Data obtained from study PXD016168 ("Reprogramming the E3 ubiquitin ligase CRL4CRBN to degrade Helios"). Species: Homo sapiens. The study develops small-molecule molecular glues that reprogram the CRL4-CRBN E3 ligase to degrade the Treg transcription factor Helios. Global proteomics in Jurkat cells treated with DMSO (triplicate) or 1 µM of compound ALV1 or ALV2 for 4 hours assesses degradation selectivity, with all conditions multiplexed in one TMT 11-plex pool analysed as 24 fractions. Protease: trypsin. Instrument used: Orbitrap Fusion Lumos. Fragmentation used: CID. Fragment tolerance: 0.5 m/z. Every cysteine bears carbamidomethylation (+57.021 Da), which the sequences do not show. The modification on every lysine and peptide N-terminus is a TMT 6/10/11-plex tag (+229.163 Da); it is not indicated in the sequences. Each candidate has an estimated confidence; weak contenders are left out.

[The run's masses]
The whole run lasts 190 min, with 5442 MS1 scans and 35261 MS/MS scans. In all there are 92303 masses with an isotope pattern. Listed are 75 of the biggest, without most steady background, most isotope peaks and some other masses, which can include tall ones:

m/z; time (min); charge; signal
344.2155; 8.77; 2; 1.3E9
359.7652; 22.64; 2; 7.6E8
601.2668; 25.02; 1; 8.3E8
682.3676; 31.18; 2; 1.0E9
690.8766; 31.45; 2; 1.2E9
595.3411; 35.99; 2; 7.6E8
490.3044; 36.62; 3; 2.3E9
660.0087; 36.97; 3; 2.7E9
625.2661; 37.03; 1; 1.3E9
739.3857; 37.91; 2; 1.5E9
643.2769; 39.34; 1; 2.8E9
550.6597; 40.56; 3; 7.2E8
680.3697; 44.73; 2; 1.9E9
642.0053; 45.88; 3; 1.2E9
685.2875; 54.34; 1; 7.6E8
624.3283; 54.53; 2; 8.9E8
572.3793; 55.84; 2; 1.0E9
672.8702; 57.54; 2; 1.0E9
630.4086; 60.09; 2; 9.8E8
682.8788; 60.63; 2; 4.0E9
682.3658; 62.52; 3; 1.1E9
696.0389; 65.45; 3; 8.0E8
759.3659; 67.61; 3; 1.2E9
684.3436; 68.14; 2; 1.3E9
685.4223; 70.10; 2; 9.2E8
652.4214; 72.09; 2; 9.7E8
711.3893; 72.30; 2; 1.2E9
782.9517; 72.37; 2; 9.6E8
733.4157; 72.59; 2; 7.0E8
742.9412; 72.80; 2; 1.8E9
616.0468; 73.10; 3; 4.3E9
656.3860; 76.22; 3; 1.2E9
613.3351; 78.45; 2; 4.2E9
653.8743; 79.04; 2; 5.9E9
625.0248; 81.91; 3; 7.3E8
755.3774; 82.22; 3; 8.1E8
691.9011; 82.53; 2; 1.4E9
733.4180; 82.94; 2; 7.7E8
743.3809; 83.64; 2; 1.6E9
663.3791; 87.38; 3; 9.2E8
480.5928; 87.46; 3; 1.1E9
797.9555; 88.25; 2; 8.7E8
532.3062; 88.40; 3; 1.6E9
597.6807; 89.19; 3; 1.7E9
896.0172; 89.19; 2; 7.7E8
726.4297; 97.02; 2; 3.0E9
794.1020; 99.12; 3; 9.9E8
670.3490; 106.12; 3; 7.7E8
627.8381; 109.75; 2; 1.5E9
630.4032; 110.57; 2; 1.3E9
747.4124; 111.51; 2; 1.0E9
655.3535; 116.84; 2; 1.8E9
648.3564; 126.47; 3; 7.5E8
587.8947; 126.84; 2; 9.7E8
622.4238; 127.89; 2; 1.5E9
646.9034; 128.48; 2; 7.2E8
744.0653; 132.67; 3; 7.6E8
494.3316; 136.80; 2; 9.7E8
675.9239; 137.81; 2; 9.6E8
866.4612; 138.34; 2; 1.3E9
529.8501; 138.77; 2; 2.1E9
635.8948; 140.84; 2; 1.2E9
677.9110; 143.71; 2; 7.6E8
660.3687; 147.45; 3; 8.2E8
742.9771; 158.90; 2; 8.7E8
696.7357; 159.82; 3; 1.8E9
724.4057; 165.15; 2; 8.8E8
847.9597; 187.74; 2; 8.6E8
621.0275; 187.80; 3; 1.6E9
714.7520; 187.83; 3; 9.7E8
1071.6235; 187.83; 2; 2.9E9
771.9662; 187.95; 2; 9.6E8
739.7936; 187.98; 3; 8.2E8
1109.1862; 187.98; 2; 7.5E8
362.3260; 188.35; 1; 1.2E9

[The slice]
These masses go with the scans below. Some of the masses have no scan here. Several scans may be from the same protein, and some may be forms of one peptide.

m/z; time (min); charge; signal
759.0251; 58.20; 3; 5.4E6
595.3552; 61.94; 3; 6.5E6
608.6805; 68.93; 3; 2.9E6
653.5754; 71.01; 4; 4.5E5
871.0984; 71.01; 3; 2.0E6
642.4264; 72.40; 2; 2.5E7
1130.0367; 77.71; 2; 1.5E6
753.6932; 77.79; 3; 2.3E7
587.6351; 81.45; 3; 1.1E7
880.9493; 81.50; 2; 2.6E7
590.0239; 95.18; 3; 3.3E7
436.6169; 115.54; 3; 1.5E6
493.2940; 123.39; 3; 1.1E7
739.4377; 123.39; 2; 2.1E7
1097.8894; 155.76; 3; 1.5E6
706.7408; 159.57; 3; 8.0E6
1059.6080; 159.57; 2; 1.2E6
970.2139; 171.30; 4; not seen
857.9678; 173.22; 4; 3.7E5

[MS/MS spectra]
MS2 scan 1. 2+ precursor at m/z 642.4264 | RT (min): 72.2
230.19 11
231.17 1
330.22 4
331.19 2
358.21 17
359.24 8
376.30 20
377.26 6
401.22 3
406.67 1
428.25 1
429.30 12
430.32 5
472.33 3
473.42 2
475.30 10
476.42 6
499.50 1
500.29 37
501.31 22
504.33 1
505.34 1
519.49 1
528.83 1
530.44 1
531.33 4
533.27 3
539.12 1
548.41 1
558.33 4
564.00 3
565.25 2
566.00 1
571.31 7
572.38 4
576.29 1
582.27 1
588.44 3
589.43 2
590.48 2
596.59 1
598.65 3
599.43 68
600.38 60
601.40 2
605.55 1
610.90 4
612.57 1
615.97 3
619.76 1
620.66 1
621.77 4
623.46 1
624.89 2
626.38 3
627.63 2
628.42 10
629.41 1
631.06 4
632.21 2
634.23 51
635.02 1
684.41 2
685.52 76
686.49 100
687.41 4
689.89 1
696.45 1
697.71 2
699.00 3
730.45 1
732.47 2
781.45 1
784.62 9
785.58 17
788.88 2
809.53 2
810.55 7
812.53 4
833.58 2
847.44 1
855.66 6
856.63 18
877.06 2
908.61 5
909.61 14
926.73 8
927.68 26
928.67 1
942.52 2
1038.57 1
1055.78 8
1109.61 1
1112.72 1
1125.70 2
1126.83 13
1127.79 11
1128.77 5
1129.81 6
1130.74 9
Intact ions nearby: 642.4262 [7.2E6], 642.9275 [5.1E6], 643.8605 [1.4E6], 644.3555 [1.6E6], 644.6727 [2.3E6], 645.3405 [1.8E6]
Fragment assignments: 376.30 is y(1), 475.30 is y(2), 588.44 is y(3), 685.52 is y(4), 784.62 is y(5), 855.66 is y(6), 926.73 is y(7), 358.21 is b(1), 429.30 is b(2), 500.29 is b(3), 599.43 is b(4), 908.61 is b(7), 909.61 is y(7)-17, 330.22 is a(1), 401.22 is a(2), 472.33 is a(3), 377.26 is y(1) isotope, 430.32 is b(2) isotope
Call: QAAVPLVK (99%)
Protein: Genetic suppressor element 1 (GSE1, Q14687)

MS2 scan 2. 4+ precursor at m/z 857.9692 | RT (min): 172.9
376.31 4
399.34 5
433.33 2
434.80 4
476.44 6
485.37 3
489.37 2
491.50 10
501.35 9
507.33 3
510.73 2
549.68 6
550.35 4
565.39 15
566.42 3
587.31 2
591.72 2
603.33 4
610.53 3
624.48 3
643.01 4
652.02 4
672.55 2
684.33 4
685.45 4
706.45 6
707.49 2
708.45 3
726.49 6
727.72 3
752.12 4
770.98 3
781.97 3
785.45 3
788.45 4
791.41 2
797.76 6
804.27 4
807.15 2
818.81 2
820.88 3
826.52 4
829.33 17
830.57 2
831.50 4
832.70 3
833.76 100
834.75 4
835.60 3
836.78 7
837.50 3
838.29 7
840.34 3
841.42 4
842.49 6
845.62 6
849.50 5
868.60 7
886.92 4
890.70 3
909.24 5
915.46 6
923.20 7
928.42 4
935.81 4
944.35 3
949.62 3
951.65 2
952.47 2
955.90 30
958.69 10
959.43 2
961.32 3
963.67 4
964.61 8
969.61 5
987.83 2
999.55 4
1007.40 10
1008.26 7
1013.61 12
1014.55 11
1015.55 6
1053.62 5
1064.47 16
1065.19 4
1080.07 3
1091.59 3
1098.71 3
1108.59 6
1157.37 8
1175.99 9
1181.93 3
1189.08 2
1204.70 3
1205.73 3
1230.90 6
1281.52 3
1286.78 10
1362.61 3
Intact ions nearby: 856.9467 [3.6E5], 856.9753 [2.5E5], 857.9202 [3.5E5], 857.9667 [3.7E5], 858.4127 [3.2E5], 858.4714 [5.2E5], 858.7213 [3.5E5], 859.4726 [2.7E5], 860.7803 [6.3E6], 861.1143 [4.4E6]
Fragment assignments: 565.39 is y(5), 491.50 is y(8)^2, 1007.40 is y(16)^2, 1157.37 is y(19)^2, 501.35 is b(3), 726.49 is b(5), 868.60 is b(7), 969.61 is b(8), 829.33 is b(15)^2, 1204.70 is y(11)-98, 958.69 is y(16)-98^2, 1098.71 is b(9)-18, 1175.99 is b(20)-98^2, 1064.47 is y(17)^2 or b(17)^2, 833.76 is precursor-98^4, 566.42 is y(5) isotope
Call: ASLPQAATFGELSGPLKPGS[+79.9663]PYRPPVPR (95%)
Protein: Genetic suppressor element 1 (GSE1, Q14687)

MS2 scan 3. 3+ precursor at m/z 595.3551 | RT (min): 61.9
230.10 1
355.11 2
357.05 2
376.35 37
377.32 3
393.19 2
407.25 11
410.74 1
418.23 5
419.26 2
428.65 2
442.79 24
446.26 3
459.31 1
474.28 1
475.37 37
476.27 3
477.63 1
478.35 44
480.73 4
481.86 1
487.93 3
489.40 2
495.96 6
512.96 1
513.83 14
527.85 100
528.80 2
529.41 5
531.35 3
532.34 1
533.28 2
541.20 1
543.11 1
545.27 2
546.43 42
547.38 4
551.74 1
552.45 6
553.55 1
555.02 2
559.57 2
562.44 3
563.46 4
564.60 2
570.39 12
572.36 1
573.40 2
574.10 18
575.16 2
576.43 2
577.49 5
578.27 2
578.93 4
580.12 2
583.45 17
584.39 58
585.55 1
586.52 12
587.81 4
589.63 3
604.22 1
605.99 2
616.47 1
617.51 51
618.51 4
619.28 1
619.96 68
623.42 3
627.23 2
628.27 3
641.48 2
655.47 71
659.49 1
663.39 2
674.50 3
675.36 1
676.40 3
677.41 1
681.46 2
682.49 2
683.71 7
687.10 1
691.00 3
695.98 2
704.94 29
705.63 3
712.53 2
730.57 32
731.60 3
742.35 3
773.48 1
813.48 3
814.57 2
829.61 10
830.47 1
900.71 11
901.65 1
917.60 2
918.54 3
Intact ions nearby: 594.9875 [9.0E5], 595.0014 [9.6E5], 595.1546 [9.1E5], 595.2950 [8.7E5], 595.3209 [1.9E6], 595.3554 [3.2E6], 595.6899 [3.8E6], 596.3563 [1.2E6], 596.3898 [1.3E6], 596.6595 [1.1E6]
Fragment assignments: 376.35 is y(1), 475.37 is y(2), 546.43 is y(3), 617.51 is y(4), 730.57 is y(5), 829.61 is y(6), 900.71 is y(7), 676.40 is b(4), 813.48 is b(5), 407.25 is b(5)^2, 442.79 is b(6)^2, 478.35 is b(7)^2, 527.85 is b(8)^2, 584.39 is b(9)^2, 619.96 is b(10)^2, 655.47 is b(11)^2, 704.94 is b(12)^2, 712.53 is y(5)-18, 377.32 is y(1) isotope, 476.27 is y(2) isotope, 547.38 is y(3) isotope, 618.51 is y(4) isotope, 677.41 is b(4) isotope, 731.60 is y(5) isotope, 814.57 is b(5) isotope, 830.47 is y(6) isotope, 901.65 is y(7) isotope
Call: AVEM[+15.9949]HAAVIAAVK (99%)
Protein: Zinc finger CCCH domain-containing protein 11A (ZC3H11A, O75152)

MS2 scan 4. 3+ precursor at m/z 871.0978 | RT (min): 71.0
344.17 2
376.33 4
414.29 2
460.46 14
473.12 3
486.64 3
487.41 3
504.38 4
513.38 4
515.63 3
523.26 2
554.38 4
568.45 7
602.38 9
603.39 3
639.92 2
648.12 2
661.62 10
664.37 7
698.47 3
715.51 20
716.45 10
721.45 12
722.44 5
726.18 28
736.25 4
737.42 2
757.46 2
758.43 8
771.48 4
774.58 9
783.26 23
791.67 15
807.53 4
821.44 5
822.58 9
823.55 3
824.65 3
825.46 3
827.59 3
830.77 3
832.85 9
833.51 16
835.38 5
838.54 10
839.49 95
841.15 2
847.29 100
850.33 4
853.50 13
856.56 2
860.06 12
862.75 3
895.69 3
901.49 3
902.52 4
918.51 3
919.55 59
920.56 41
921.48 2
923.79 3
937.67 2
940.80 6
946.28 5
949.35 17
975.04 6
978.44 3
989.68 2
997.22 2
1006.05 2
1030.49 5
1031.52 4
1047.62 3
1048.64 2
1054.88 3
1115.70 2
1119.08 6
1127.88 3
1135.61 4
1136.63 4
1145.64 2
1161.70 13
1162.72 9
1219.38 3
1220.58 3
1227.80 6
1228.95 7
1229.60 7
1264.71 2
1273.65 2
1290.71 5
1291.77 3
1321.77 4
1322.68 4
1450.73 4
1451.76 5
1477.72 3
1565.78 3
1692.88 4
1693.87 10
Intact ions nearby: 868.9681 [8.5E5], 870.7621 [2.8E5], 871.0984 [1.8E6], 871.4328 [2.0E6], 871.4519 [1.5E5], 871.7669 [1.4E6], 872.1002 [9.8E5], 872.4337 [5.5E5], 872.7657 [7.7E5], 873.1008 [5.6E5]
Fragment assignments: 376.33 is y(1), 504.38 is y(2), 664.37 is y(3), 721.45 is y(4), 822.58 is y(5), 919.55 is y(6), 460.46 is y(6)^2, 1047.62 is y(7), 1161.70 is y(8), 1290.71 is y(9), 949.35 is y(13)^2, 602.38 is b(3), 715.51 is b(4), 1135.61 is b(7), 1321.77 is b(8), 661.62 is b(8)^2, 1450.73 is b(9), 726.18 is b(9)^2, 783.26 is b(10)^2, 1692.88 is b(11), 847.29 is b(11)^2, 902.52 is y(6)-17, 698.47 is b(4)-17, 603.39 is b(3) isotope, 716.45 is b(4) isotope, 722.44 is y(4) isotope, 823.55 is y(5) isotope, 920.56 is y(6) isotope, 1162.72 is y(8) isotope, 1291.77 is y(9) isotope
Call: RSEIPCYWENQPTGCQK (99%)
Protein: Zinc finger CCCH domain-containing protein 11A (ZC3H11A, O75152) (or a close relative)

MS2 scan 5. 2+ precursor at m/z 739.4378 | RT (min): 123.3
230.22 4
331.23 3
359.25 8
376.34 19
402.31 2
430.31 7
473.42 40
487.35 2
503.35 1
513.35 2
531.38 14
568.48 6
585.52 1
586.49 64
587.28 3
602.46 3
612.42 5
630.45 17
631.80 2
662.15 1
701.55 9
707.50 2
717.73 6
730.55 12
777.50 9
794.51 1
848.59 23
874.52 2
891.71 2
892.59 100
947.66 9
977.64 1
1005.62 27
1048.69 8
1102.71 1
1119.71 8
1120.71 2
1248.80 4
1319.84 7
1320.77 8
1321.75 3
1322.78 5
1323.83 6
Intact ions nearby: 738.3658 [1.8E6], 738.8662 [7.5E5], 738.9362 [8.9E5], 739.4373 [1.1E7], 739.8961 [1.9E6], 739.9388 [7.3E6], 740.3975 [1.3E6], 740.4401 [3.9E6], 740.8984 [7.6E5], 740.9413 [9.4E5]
Fragment assignments: 376.34 is y(1), 473.42 is y(2), 586.49 is y(3), 701.55 is y(4), 848.59 is y(5), 947.66 is y(6), 1048.69 is y(7), 1119.71 is y(8), 359.25 is b(1), 430.31 is b(2), 531.38 is b(3), 630.45 is b(4), 777.50 is b(5), 892.59 is b(6), 1005.62 is b(7), 568.48 is y(3)-18, 513.35 is b(3)-18, 612.42 is b(4)-18, 874.52 is b(6)-18, 331.23 is a(1), 402.31 is a(2), 503.35 is a(3), 602.46 is a(4), 730.55 is precursor-18^2, 1120.71 is y(8) isotope
Call: EATVFDLPK (99%)
Protein: Fidgetin-like protein 1 (FIGNL1, Q6PIW4)

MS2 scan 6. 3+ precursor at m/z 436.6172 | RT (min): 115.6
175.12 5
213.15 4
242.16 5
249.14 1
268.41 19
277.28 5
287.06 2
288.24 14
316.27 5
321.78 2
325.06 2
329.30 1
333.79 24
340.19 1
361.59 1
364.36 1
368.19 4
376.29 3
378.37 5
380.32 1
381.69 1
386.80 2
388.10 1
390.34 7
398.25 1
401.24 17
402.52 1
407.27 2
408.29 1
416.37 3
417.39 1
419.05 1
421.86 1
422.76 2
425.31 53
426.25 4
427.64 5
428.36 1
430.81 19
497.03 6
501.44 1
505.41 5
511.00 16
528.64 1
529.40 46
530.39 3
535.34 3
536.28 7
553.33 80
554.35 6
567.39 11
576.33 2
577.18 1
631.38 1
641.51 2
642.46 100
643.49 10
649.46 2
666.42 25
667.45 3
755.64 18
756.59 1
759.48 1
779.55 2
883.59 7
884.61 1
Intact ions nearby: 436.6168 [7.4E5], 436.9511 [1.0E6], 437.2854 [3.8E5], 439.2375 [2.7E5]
Fragment assignments: 175.12 is y(1), 288.24 is y(2), 425.31 is y(3), 213.15 is y(3)^2, 553.33 is y(4), 277.28 is y(4)^2, 666.42 is y(5), 333.79 is y(5)^2, 390.34 is y(6)^2, 416.37 is b(2), 529.40 is b(3), 642.46 is b(4), 755.64 is b(5), 378.37 is b(5)^2, 883.59 is b(6), 511.00 is b(7)^2, 567.39 is b(8)^2, 536.28 is y(4)-17, 430.81 is precursor-18^3, 417.39 is b(2) isotope, 426.25 is y(3) isotope, 530.39 is b(3) isotope, 554.35 is y(4) isotope, 643.49 is b(4) isotope, 667.45 is y(5) isotope, 756.59 is b(5) isotope, 884.61 is b(6) isotope
Call: VSLLIQHLR (99%)
Protein: Zinc finger protein 302 (ZNF302, Q9NR11)

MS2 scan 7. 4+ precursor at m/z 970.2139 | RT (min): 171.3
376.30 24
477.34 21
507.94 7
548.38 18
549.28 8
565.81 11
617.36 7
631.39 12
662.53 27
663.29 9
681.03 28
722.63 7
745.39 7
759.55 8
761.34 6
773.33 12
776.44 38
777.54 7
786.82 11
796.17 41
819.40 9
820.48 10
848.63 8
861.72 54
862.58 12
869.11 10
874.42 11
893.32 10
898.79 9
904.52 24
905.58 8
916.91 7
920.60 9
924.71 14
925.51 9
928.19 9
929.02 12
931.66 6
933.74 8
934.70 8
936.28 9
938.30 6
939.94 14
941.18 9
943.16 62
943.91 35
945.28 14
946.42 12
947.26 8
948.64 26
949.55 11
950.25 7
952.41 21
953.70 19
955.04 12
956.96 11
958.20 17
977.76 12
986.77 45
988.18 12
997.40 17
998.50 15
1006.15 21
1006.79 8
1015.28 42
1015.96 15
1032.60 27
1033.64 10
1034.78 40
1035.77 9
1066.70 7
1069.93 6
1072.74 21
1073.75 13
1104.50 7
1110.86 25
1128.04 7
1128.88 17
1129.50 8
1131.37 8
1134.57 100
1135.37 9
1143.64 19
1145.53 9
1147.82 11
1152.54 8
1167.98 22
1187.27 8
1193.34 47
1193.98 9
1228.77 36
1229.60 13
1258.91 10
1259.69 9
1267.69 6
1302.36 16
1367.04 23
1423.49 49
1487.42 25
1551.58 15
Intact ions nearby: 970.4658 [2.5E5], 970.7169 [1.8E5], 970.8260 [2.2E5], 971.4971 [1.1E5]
Fragment assignments: 376.30 is y(1), 477.34 is y(2), 548.38 is y(3), 662.53 is y(4), 776.44 is y(5), 904.52 is y(6), 1032.60 is y(7), 1145.53 is y(8), 953.70 is y(15)^2, 565.81 is b(8)^2, 631.39 is b(9)^2, 681.03 is b(10)^2, 796.17 is b(12)^2, 861.72 is b(13)^2, 943.16 is b(14)^2, 986.77 is b(15)^2, 1015.28 is b(16)^2, 1143.64 is b(18)^2, 1193.34 is b(19)^2, 1228.77 is b(20)^2, 1302.36 is b(21)^2, 1423.49 is b(23)^2, 1487.42 is b(24)^2, 1006.15 is b(16)-18^2, 1134.57 is b(18)-18^2, 549.28 is y(3) isotope, 777.54 is y(5) isotope, 905.58 is y(6) isotope, 1033.64 is y(7) isotope
Call: GVVTEYHDMVTEMYSGPCVAM[+15.9949]EIQQNNATK as its M+1 isotope (75%); GVVTEYHDMVTEM[+15.9949]YSGPCVAMEIQQNNATK as its M+1 isotope (10%); GVVTEYHDMVTEMYSGPCVAM[+15.9949]EIQ[+0.9840]QNNATK (5%)
Protein: Nucleoside diphosphate kinase homolog 7 (NME7, Q9Y5B8)

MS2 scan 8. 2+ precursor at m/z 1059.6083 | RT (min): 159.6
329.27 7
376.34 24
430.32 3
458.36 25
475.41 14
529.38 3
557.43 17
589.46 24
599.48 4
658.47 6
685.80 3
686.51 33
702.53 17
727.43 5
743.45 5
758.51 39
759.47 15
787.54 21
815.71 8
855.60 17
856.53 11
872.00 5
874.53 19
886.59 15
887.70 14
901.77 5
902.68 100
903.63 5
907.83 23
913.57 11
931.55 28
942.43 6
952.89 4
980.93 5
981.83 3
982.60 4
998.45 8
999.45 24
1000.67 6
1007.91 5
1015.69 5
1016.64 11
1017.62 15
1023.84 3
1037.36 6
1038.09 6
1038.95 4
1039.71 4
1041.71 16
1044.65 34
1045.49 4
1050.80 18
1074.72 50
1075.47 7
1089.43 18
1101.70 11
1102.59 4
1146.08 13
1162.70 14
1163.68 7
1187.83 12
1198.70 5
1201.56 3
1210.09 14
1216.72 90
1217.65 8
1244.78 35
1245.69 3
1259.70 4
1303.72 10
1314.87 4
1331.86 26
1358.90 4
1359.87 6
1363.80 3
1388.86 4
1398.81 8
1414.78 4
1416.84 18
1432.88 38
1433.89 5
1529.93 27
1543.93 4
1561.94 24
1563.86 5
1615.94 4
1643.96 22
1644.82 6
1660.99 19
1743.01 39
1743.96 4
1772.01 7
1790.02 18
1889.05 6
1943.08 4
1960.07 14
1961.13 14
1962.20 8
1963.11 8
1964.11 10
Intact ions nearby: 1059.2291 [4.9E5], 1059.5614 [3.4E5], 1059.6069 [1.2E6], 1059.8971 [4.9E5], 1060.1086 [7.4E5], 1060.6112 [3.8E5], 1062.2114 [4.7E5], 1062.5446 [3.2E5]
Fragment assignments: 376.34 is y(1), 475.41 is y(2), 589.46 is y(3), 702.53 is y(4), 815.71 is y(5), 902.68 is y(6), 1017.62 is y(7), 1074.72 is y(8), 1187.83 is y(9), 1244.78 is y(10), 1331.86 is y(11), 1432.88 is y(12), 1561.94 is y(13), 1660.99 is y(14), 1790.02 is y(15), 329.27 is b(1), 458.36 is b(2), 557.43 is b(3), 686.51 is b(4), 787.54 is b(5), 874.53 is b(6), 931.55 is b(7), 1044.65 is b(8), 1101.70 is b(9), 1216.72 is b(10), 1303.72 is b(11), 1416.84 is b(12), 1529.93 is b(13), 1643.96 is b(14), 1743.01 is b(15), 1314.87 is y(11)-17, 1543.93 is y(13)-18, 1772.01 is y(15)-18, 886.59 is y(15)-18^2, 913.57 is b(7)-18, 1198.70 is b(10)-18, 1398.81 is b(12)-18, 430.32 is a(2), 529.38 is a(3), 658.47 is a(4), 1016.64 is a(8), 1388.86 is a(12), 1615.94 is a(14), 1050.80 is precursor-18^2, 1045.49 is b(8) isotope, 1102.59 is b(9) isotope, 1217.65 is b(10) isotope, 1245.69 is y(10) isotope, 1433.89 is y(12) isotope, 1644.82 is b(14) isotope, 1743.96 is b(15) isotope
Call: VEVETSGIGDSLLNVK (99%)
Protein: Zinc finger CCCH domain-containing protein 11A (ZC3H11A, O75152)

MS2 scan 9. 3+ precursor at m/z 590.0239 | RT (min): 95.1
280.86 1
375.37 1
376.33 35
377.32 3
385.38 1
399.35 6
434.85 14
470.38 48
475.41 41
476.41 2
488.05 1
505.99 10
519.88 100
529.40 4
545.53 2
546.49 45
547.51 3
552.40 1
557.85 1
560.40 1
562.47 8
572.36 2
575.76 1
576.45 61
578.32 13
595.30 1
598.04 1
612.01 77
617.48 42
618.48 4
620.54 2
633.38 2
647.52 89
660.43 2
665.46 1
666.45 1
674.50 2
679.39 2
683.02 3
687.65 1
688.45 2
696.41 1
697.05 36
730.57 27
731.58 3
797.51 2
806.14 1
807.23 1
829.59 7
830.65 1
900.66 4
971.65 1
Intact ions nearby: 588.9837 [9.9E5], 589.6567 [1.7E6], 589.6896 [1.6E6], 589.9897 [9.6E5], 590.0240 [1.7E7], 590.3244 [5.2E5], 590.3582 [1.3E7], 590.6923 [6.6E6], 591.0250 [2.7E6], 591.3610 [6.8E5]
Against scan 3, this peptide measures about 15.99 Da lighter. Recurring here: that scan's y(1), y(2), y(3), y(4), y(5), y(6) and y(7). Moved by the same mass, divided by the ion's charge: scan 3's b(4) to 660.43, b(5)^2 to 399.35, b(6)^2 to 434.85, b(7)^2 to 470.38, b(8)^2 to 519.88.
Fragment assignments: 376.33 is y(1), 475.41 is y(2), 546.49 is y(3), 617.48 is y(4), 730.57 is y(5), 829.59 is y(6), 900.66 is y(7), 620.54 is y(10)^2, 529.40 is b(3), 660.43 is b(4), 399.35 is b(5)^2, 434.85 is b(6)^2, 470.38 is b(7)^2, 519.88 is b(8)^2, 576.45 is b(9)^2, 612.01 is b(10)^2, 647.52 is b(11)^2, 697.05 is b(12)^2, 377.32 is y(1) isotope, 476.41 is y(2) isotope, 547.51 is y(3) isotope, 618.48 is y(4) isotope, 731.58 is y(5) isotope, 830.65 is y(6) isotope
Call: AVEMHAAVIAAVK (99%)
Protein: Zinc finger CCCH domain-containing protein 11A (ZC3H11A, O75152)

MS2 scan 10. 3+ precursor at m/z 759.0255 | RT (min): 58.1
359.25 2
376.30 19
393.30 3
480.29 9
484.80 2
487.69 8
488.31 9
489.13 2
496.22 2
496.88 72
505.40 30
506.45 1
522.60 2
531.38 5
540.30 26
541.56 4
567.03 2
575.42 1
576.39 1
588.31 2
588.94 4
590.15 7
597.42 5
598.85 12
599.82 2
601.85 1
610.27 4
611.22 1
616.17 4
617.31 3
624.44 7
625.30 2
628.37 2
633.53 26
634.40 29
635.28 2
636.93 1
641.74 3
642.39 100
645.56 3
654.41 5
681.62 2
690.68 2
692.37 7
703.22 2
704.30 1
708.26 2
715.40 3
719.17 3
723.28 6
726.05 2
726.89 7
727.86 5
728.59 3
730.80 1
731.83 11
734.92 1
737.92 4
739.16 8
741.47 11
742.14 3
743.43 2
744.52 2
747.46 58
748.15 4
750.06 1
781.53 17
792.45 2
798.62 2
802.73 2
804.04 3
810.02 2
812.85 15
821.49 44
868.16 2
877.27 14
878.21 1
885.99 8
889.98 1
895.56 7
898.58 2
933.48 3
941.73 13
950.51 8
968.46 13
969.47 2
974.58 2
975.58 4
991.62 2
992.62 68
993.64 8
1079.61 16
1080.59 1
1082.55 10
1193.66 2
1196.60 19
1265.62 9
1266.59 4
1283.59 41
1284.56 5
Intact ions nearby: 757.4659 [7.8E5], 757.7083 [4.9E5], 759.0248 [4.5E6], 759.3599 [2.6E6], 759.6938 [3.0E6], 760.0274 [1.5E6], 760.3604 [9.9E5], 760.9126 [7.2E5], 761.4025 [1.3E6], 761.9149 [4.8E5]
Fragment assignments: 376.30 is y(1), 505.40 is y(2), 634.40 is y(3), 781.53 is y(4), 895.56 is y(5), 992.62 is y(6), 496.88 is y(6)^2, 1079.61 is y(7), 540.30 is y(7)^2, 1193.66 is y(8), 597.42 is y(8)^2, 654.41 is y(9)^2, 792.45 is y(11)^2, 393.30 is b(1), 480.29 is b(2), 692.37 is b(4), 968.46 is b(6), 1082.55 is b(7), 1196.60 is b(8), 598.85 is b(8)^2, 1283.59 is b(9), 642.39 is b(9)^2, 885.99 is b(13)^2, 488.31 is y(2)-17, 975.58 is y(6)-17, 531.38 is y(7)-18^2, 1265.62 is b(9)-18, 633.53 is b(9)-18^2, 739.16 is b(11)-18^2, 821.49 is b(5) or b(12)^2, 941.73 is b(14)-18^2 or y(14)^2, 489.13 is y(2)-17 isotope, 506.45 is y(2) isotope, 635.28 is y(3) isotope, 969.47 is b(6) isotope, 993.64 is y(6) isotope, 1080.59 is y(7) isotope, 1284.56 is b(9) isotope
Call: YSPDEM[+15.9949]NNSPNFEEK (99%)
Protein: Genetic suppressor element 1 (GSE1, Q14687)

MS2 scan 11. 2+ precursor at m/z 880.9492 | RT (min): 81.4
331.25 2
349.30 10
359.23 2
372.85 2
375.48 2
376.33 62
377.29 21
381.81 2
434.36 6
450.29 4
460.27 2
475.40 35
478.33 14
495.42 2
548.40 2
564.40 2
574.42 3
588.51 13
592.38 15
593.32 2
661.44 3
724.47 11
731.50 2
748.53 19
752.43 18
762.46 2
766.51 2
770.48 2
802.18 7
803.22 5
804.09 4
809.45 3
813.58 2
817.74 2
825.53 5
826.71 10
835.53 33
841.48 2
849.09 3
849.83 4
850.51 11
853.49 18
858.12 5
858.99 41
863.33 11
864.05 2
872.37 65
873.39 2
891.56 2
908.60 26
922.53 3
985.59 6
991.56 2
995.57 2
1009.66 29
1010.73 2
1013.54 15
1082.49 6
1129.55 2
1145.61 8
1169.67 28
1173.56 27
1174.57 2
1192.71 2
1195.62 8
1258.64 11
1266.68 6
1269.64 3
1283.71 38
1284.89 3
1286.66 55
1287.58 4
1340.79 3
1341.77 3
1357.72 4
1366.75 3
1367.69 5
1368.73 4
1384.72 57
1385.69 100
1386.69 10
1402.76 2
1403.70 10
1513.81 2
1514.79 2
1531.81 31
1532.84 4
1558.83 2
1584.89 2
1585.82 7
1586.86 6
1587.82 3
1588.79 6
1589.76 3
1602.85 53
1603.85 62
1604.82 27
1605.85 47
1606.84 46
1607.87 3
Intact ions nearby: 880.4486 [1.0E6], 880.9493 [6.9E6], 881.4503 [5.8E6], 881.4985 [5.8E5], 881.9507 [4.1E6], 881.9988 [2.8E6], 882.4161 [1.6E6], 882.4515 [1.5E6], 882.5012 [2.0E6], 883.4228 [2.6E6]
Fragment assignments: 376.33 is y(1), 475.40 is y(2), 588.51 is y(3), 748.53 is y(4), 908.60 is y(5), 1009.66 is y(6), 1169.67 is y(7), 1283.71 is y(8), 1384.72 is y(9), 377.29 is b(1), 478.33 is b(2), 592.38 is b(3), 752.43 is b(4), 853.49 is b(5), 1013.54 is b(6), 1173.56 is b(7), 1286.66 is b(8), 1385.69 is b(9), 359.23 is y(1)-17, 731.50 is y(4)-17, 891.56 is y(5)-17, 991.56 is y(6)-18, 1266.68 is y(8)-17, 1366.75 is y(9)-18, 574.42 is b(3)-18, 835.53 is b(5)-18, 995.57 is b(6)-18, 1269.64 is b(8)-17, 349.30 is a(1), 450.29 is a(2), 564.40 is a(3), 724.47 is a(4), 825.53 is a(5), 985.59 is a(6), 1145.61 is a(7), 1258.64 is a(8), 1357.72 is a(9), 872.37 is precursor-18^2, 593.32 is b(3) isotope, 1010.73 is y(6) isotope, 1174.57 is b(7) isotope, 1284.89 is y(8) isotope, 1287.58 is b(8) isotope, 1386.69 is b(9) isotope
Call: FTNCTCCIVK (99%)
Protein: Nucleoside diphosphate kinase homolog 7 (NME7, Q9Y5B8)

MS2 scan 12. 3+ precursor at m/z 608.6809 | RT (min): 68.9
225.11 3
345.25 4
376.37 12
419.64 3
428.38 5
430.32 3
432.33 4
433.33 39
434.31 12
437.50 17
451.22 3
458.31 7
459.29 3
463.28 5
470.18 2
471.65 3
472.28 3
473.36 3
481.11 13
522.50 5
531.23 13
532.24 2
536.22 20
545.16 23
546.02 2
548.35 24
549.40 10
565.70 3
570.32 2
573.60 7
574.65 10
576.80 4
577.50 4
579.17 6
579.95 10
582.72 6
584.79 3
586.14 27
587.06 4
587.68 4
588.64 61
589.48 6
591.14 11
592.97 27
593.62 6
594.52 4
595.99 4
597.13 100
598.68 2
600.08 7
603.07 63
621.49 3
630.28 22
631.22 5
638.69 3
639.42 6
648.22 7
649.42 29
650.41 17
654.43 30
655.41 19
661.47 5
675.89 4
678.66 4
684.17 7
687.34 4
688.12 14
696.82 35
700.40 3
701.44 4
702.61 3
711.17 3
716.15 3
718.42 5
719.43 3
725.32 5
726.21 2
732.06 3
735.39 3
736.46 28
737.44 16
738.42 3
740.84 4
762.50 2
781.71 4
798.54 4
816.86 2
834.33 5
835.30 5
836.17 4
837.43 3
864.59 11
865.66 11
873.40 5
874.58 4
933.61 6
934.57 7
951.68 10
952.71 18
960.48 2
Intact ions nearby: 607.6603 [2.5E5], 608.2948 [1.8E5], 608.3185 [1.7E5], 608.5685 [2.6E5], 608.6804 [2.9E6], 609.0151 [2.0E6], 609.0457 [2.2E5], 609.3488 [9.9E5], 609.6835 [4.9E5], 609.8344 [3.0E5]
Fragment assignments: 376.37 is y(1), 433.33 is y(2), 548.35 is y(3), 649.42 is y(4), 736.46 is y(5), 873.40 is y(6), 437.50 is y(6)^2, 960.48 is y(7), 481.11 is y(7)^2, 586.14 is y(9)^2, 345.25 is b(1), 458.31 is b(2), 654.43 is b(4), 864.59 is b(6), 951.68 is b(7), 545.16 is b(8)^2, 588.64 is b(9)^2, 696.82 is b(11)^2, 718.42 is y(5)-18, 430.32 is a(2), 603.07 is precursor-18^3, 434.31 is y(2) isotope, 549.40 is y(3) isotope, 737.44 is y(5) isotope
Call: DIPVPLSHSTN[+0.9840]GK (98%)
Protein: Genetic suppressor element 1 (GSE1, Q14687)

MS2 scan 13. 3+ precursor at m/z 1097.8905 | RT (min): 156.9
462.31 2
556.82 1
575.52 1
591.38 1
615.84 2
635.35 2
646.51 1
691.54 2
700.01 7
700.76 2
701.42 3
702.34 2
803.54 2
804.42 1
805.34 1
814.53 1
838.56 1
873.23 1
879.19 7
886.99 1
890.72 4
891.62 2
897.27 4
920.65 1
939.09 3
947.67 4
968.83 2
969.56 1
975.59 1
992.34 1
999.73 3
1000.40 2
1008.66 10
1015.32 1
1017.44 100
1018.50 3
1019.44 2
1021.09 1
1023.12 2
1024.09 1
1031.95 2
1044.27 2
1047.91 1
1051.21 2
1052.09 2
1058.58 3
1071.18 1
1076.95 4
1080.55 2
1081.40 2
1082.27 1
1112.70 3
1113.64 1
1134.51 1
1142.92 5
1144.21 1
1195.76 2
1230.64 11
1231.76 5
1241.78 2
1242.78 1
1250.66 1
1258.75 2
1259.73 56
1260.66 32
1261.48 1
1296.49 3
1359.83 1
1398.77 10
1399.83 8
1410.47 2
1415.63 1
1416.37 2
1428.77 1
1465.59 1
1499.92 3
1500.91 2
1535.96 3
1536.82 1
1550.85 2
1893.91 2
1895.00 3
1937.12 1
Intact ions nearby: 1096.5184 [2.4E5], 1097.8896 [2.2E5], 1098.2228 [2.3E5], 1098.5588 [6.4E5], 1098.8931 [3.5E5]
Fragment assignments: 890.72 is y(8), 1230.64 is y(11), 615.84 is y(11)^2, 1398.77 is y(13), 700.01 is y(13)^2, 1499.92 is y(14), 1017.44 is y(19)^2, 1296.49 is y(24)^2, 701.42 is b(4), 999.73 is b(7), 1112.70 is b(8), 1259.73 is b(9), 1550.85 is b(12), 897.27 is b(14)^2, 947.67 is b(15)^2, 891.62 is y(8) isotope, 1113.64 is b(8) isotope, 1260.66 is b(9) isotope, 1399.83 is y(13) isotope, 1500.91 is y(14) isotope
Call: ENLDPSNLM[+15.9949]PPPNQTPAPDQPFALSTVR (99%)
Protein: Holocytochrome c-type synthase (HCCS, P53701)

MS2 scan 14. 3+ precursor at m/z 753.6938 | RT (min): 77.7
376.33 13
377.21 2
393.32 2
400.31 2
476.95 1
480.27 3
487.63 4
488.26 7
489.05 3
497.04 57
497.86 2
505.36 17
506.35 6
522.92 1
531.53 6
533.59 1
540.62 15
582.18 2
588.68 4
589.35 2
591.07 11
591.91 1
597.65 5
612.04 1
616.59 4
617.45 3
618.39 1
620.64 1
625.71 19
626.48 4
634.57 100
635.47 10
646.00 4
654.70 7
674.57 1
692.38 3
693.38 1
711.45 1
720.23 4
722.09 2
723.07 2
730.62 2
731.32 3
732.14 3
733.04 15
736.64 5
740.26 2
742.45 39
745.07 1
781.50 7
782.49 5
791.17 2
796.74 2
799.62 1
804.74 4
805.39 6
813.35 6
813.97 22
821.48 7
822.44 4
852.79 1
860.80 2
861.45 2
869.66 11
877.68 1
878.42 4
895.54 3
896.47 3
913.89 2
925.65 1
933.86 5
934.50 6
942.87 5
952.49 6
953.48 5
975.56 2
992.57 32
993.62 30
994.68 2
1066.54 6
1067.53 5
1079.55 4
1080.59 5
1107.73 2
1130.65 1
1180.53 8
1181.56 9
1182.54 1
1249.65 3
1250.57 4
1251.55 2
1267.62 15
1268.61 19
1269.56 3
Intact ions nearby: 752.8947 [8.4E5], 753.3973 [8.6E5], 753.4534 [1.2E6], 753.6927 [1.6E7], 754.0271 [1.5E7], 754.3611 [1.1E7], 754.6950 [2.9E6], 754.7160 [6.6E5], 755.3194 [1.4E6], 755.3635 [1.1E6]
Against scan 10, the neutral mass is about 16.00 Da lighter. Recurring here: that scan's y(1), y(2), y(4), y(5), y(6), y(6)^2, y(7) and y(7)^2. Moved by the same mass, divided by the ion's charge: that scan's b(6) to 952.49, b(7) to 1066.54, b(8) to 1180.53, b(8)^2 to 591.07, b(9) to 1267.62.
Fragment assignments: 376.33 is y(1), 505.36 is y(2), 781.50 is y(4), 895.54 is y(5), 992.57 is y(6), 497.04 is y(6)^2, 1079.55 is y(7), 540.62 is y(7)^2, 480.27 is b(2), 692.38 is b(4), 821.48 is b(5), 952.49 is b(6), 1066.54 is b(7), 1180.53 is b(8), 591.07 is b(8)^2, 1267.62 is b(9), 634.57 is b(9)^2, 975.56 is y(6)-17, 1250.57 is b(9)-17, 377.21 is y(1) isotope, 506.35 is y(2) isotope, 693.38 is b(4) isotope, 822.44 is b(5) isotope, 1251.55 is b(9)-17 isotope
Call: YSPDEMNNSPNFEEK (99%)
Protein: Genetic suppressor element 1 (GSE1, Q14687)

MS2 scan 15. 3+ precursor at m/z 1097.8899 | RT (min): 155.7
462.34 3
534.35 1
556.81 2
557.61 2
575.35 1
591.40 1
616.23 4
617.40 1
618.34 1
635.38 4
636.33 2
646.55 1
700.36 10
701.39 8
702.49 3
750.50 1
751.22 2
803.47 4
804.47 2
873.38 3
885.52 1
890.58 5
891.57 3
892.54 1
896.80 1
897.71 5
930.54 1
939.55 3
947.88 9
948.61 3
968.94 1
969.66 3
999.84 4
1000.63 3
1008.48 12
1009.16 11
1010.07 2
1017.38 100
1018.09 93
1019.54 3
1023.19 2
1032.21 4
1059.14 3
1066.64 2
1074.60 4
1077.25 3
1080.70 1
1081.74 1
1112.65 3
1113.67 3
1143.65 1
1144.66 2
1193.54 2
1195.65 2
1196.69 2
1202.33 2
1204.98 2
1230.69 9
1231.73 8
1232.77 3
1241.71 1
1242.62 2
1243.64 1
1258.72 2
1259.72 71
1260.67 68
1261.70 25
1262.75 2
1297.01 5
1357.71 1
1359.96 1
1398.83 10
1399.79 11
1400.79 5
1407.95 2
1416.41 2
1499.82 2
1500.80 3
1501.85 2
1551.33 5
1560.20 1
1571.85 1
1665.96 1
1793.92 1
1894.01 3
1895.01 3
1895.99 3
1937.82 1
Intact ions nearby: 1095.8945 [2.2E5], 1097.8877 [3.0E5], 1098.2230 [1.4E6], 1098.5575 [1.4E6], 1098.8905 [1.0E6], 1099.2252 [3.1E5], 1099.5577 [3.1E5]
Same precursor as scan 13. The peaks in common include that scan's b(9), b(15)^2, y(8), y(11), y(13), y(13)^2, y(14) and y(19)^2.
Fragment assignments: 462.34 is y(4), 890.58 is y(8), 1230.69 is y(11), 1398.83 is y(13), 700.36 is y(13)^2, 1499.82 is y(14), 1017.38 is y(19)^2, 1112.65 is b(8), 1259.72 is b(9), 1894.01 is b(15), 947.88 is b(15)^2, 1500.80 is b(26)-18^2, 1008.48 is y(19)-17^2 or y(19)-18^2, 891.57 is y(8) isotope, 1113.67 is b(8) isotope, 1260.67 is b(9) isotope, 1399.79 is y(13) isotope, 1895.01 is b(15) isotope
Call: ENLDPSNLM[+15.9949]PPPNQTPAPDQPFALSTVR (99%)
Protein: Holocytochrome c-type synthase (HCCS, P53701)

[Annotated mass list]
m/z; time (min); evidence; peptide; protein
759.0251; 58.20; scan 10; YSPDEM[+15.9949]NNSPNFEEK; GSE1
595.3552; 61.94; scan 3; AVEM[+15.9949]HAAVIAAVK; ZC3H11A
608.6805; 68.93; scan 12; DIPVPLSHSTN[+0.9840]GK; GSE1
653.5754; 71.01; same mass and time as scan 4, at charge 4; RSEIPCYWENQPTGCQK; ZC3H11A (or a close relative)
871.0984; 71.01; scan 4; RSEIPCYWENQPTGCQK; ZC3H11A (or a close relative)
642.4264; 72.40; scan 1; QAAVPLVK; GSE1
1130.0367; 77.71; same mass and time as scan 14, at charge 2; YSPDEMNNSPNFEEK; GSE1
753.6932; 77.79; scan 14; YSPDEMNNSPNFEEK; GSE1
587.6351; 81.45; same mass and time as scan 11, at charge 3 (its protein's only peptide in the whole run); FTNCTCCIVK; NME7 (rests on one peptide)
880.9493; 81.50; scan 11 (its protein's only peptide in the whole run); FTNCTCCIVK; NME7 (rests on one peptide)
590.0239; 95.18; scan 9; AVEMHAAVIAAVK; ZC3H11A
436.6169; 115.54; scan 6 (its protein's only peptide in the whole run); VSLLIQHLR; ZNF302 (rests on one peptide)
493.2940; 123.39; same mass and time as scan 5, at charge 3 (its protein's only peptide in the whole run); EATVFDLPK; FIGNL1 (rests on one peptide)
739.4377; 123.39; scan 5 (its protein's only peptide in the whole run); EATVFDLPK; FIGNL1 (rests on one peptide)
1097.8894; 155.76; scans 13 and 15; ENLDPSNLM[+15.9949]PPPNQTPAPDQPFALSTVR; HCCS
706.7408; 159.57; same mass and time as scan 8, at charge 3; VEVETSGIGDSLLNVK; ZC3H11A
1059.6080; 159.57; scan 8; VEVETSGIGDSLLNVK; ZC3H11A
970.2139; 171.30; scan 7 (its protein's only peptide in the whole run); GVVTEYHDMVTEMYSGPCVAM[+15.9949]EIQQNNATK as its M+1 isotope (modification uncertain); NME7 (rests on one peptide)
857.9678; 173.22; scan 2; ASLPQAATFGELSGPLKPGS[+79.9663]PYRPPVPR; GSE1

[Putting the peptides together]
- Scans 1, 2, 10, 12 and 14: 4 peptides of Genetic suppressor element 1 (GSE1, Q14687). These scans cover residues 617-624, 691-718, 849-863 and 999-1011 of its 1217 residues.
- Scans 3, 4, 8 and 9: 3 peptides of Zinc finger CCCH domain-containing protein 11A (ZC3H11A, O75152). These scans cover residues 61-77, 620-635 and 672-684 of its 810 residues. 1 of the peptides could also come from a close relative.
- Scans 7 and 11: 2 peptides of Nucleoside diphosphate kinase homolog 7 (NME7, Q9Y5B8). These scans cover residues 236-245 and 290-319 of its 376 residues.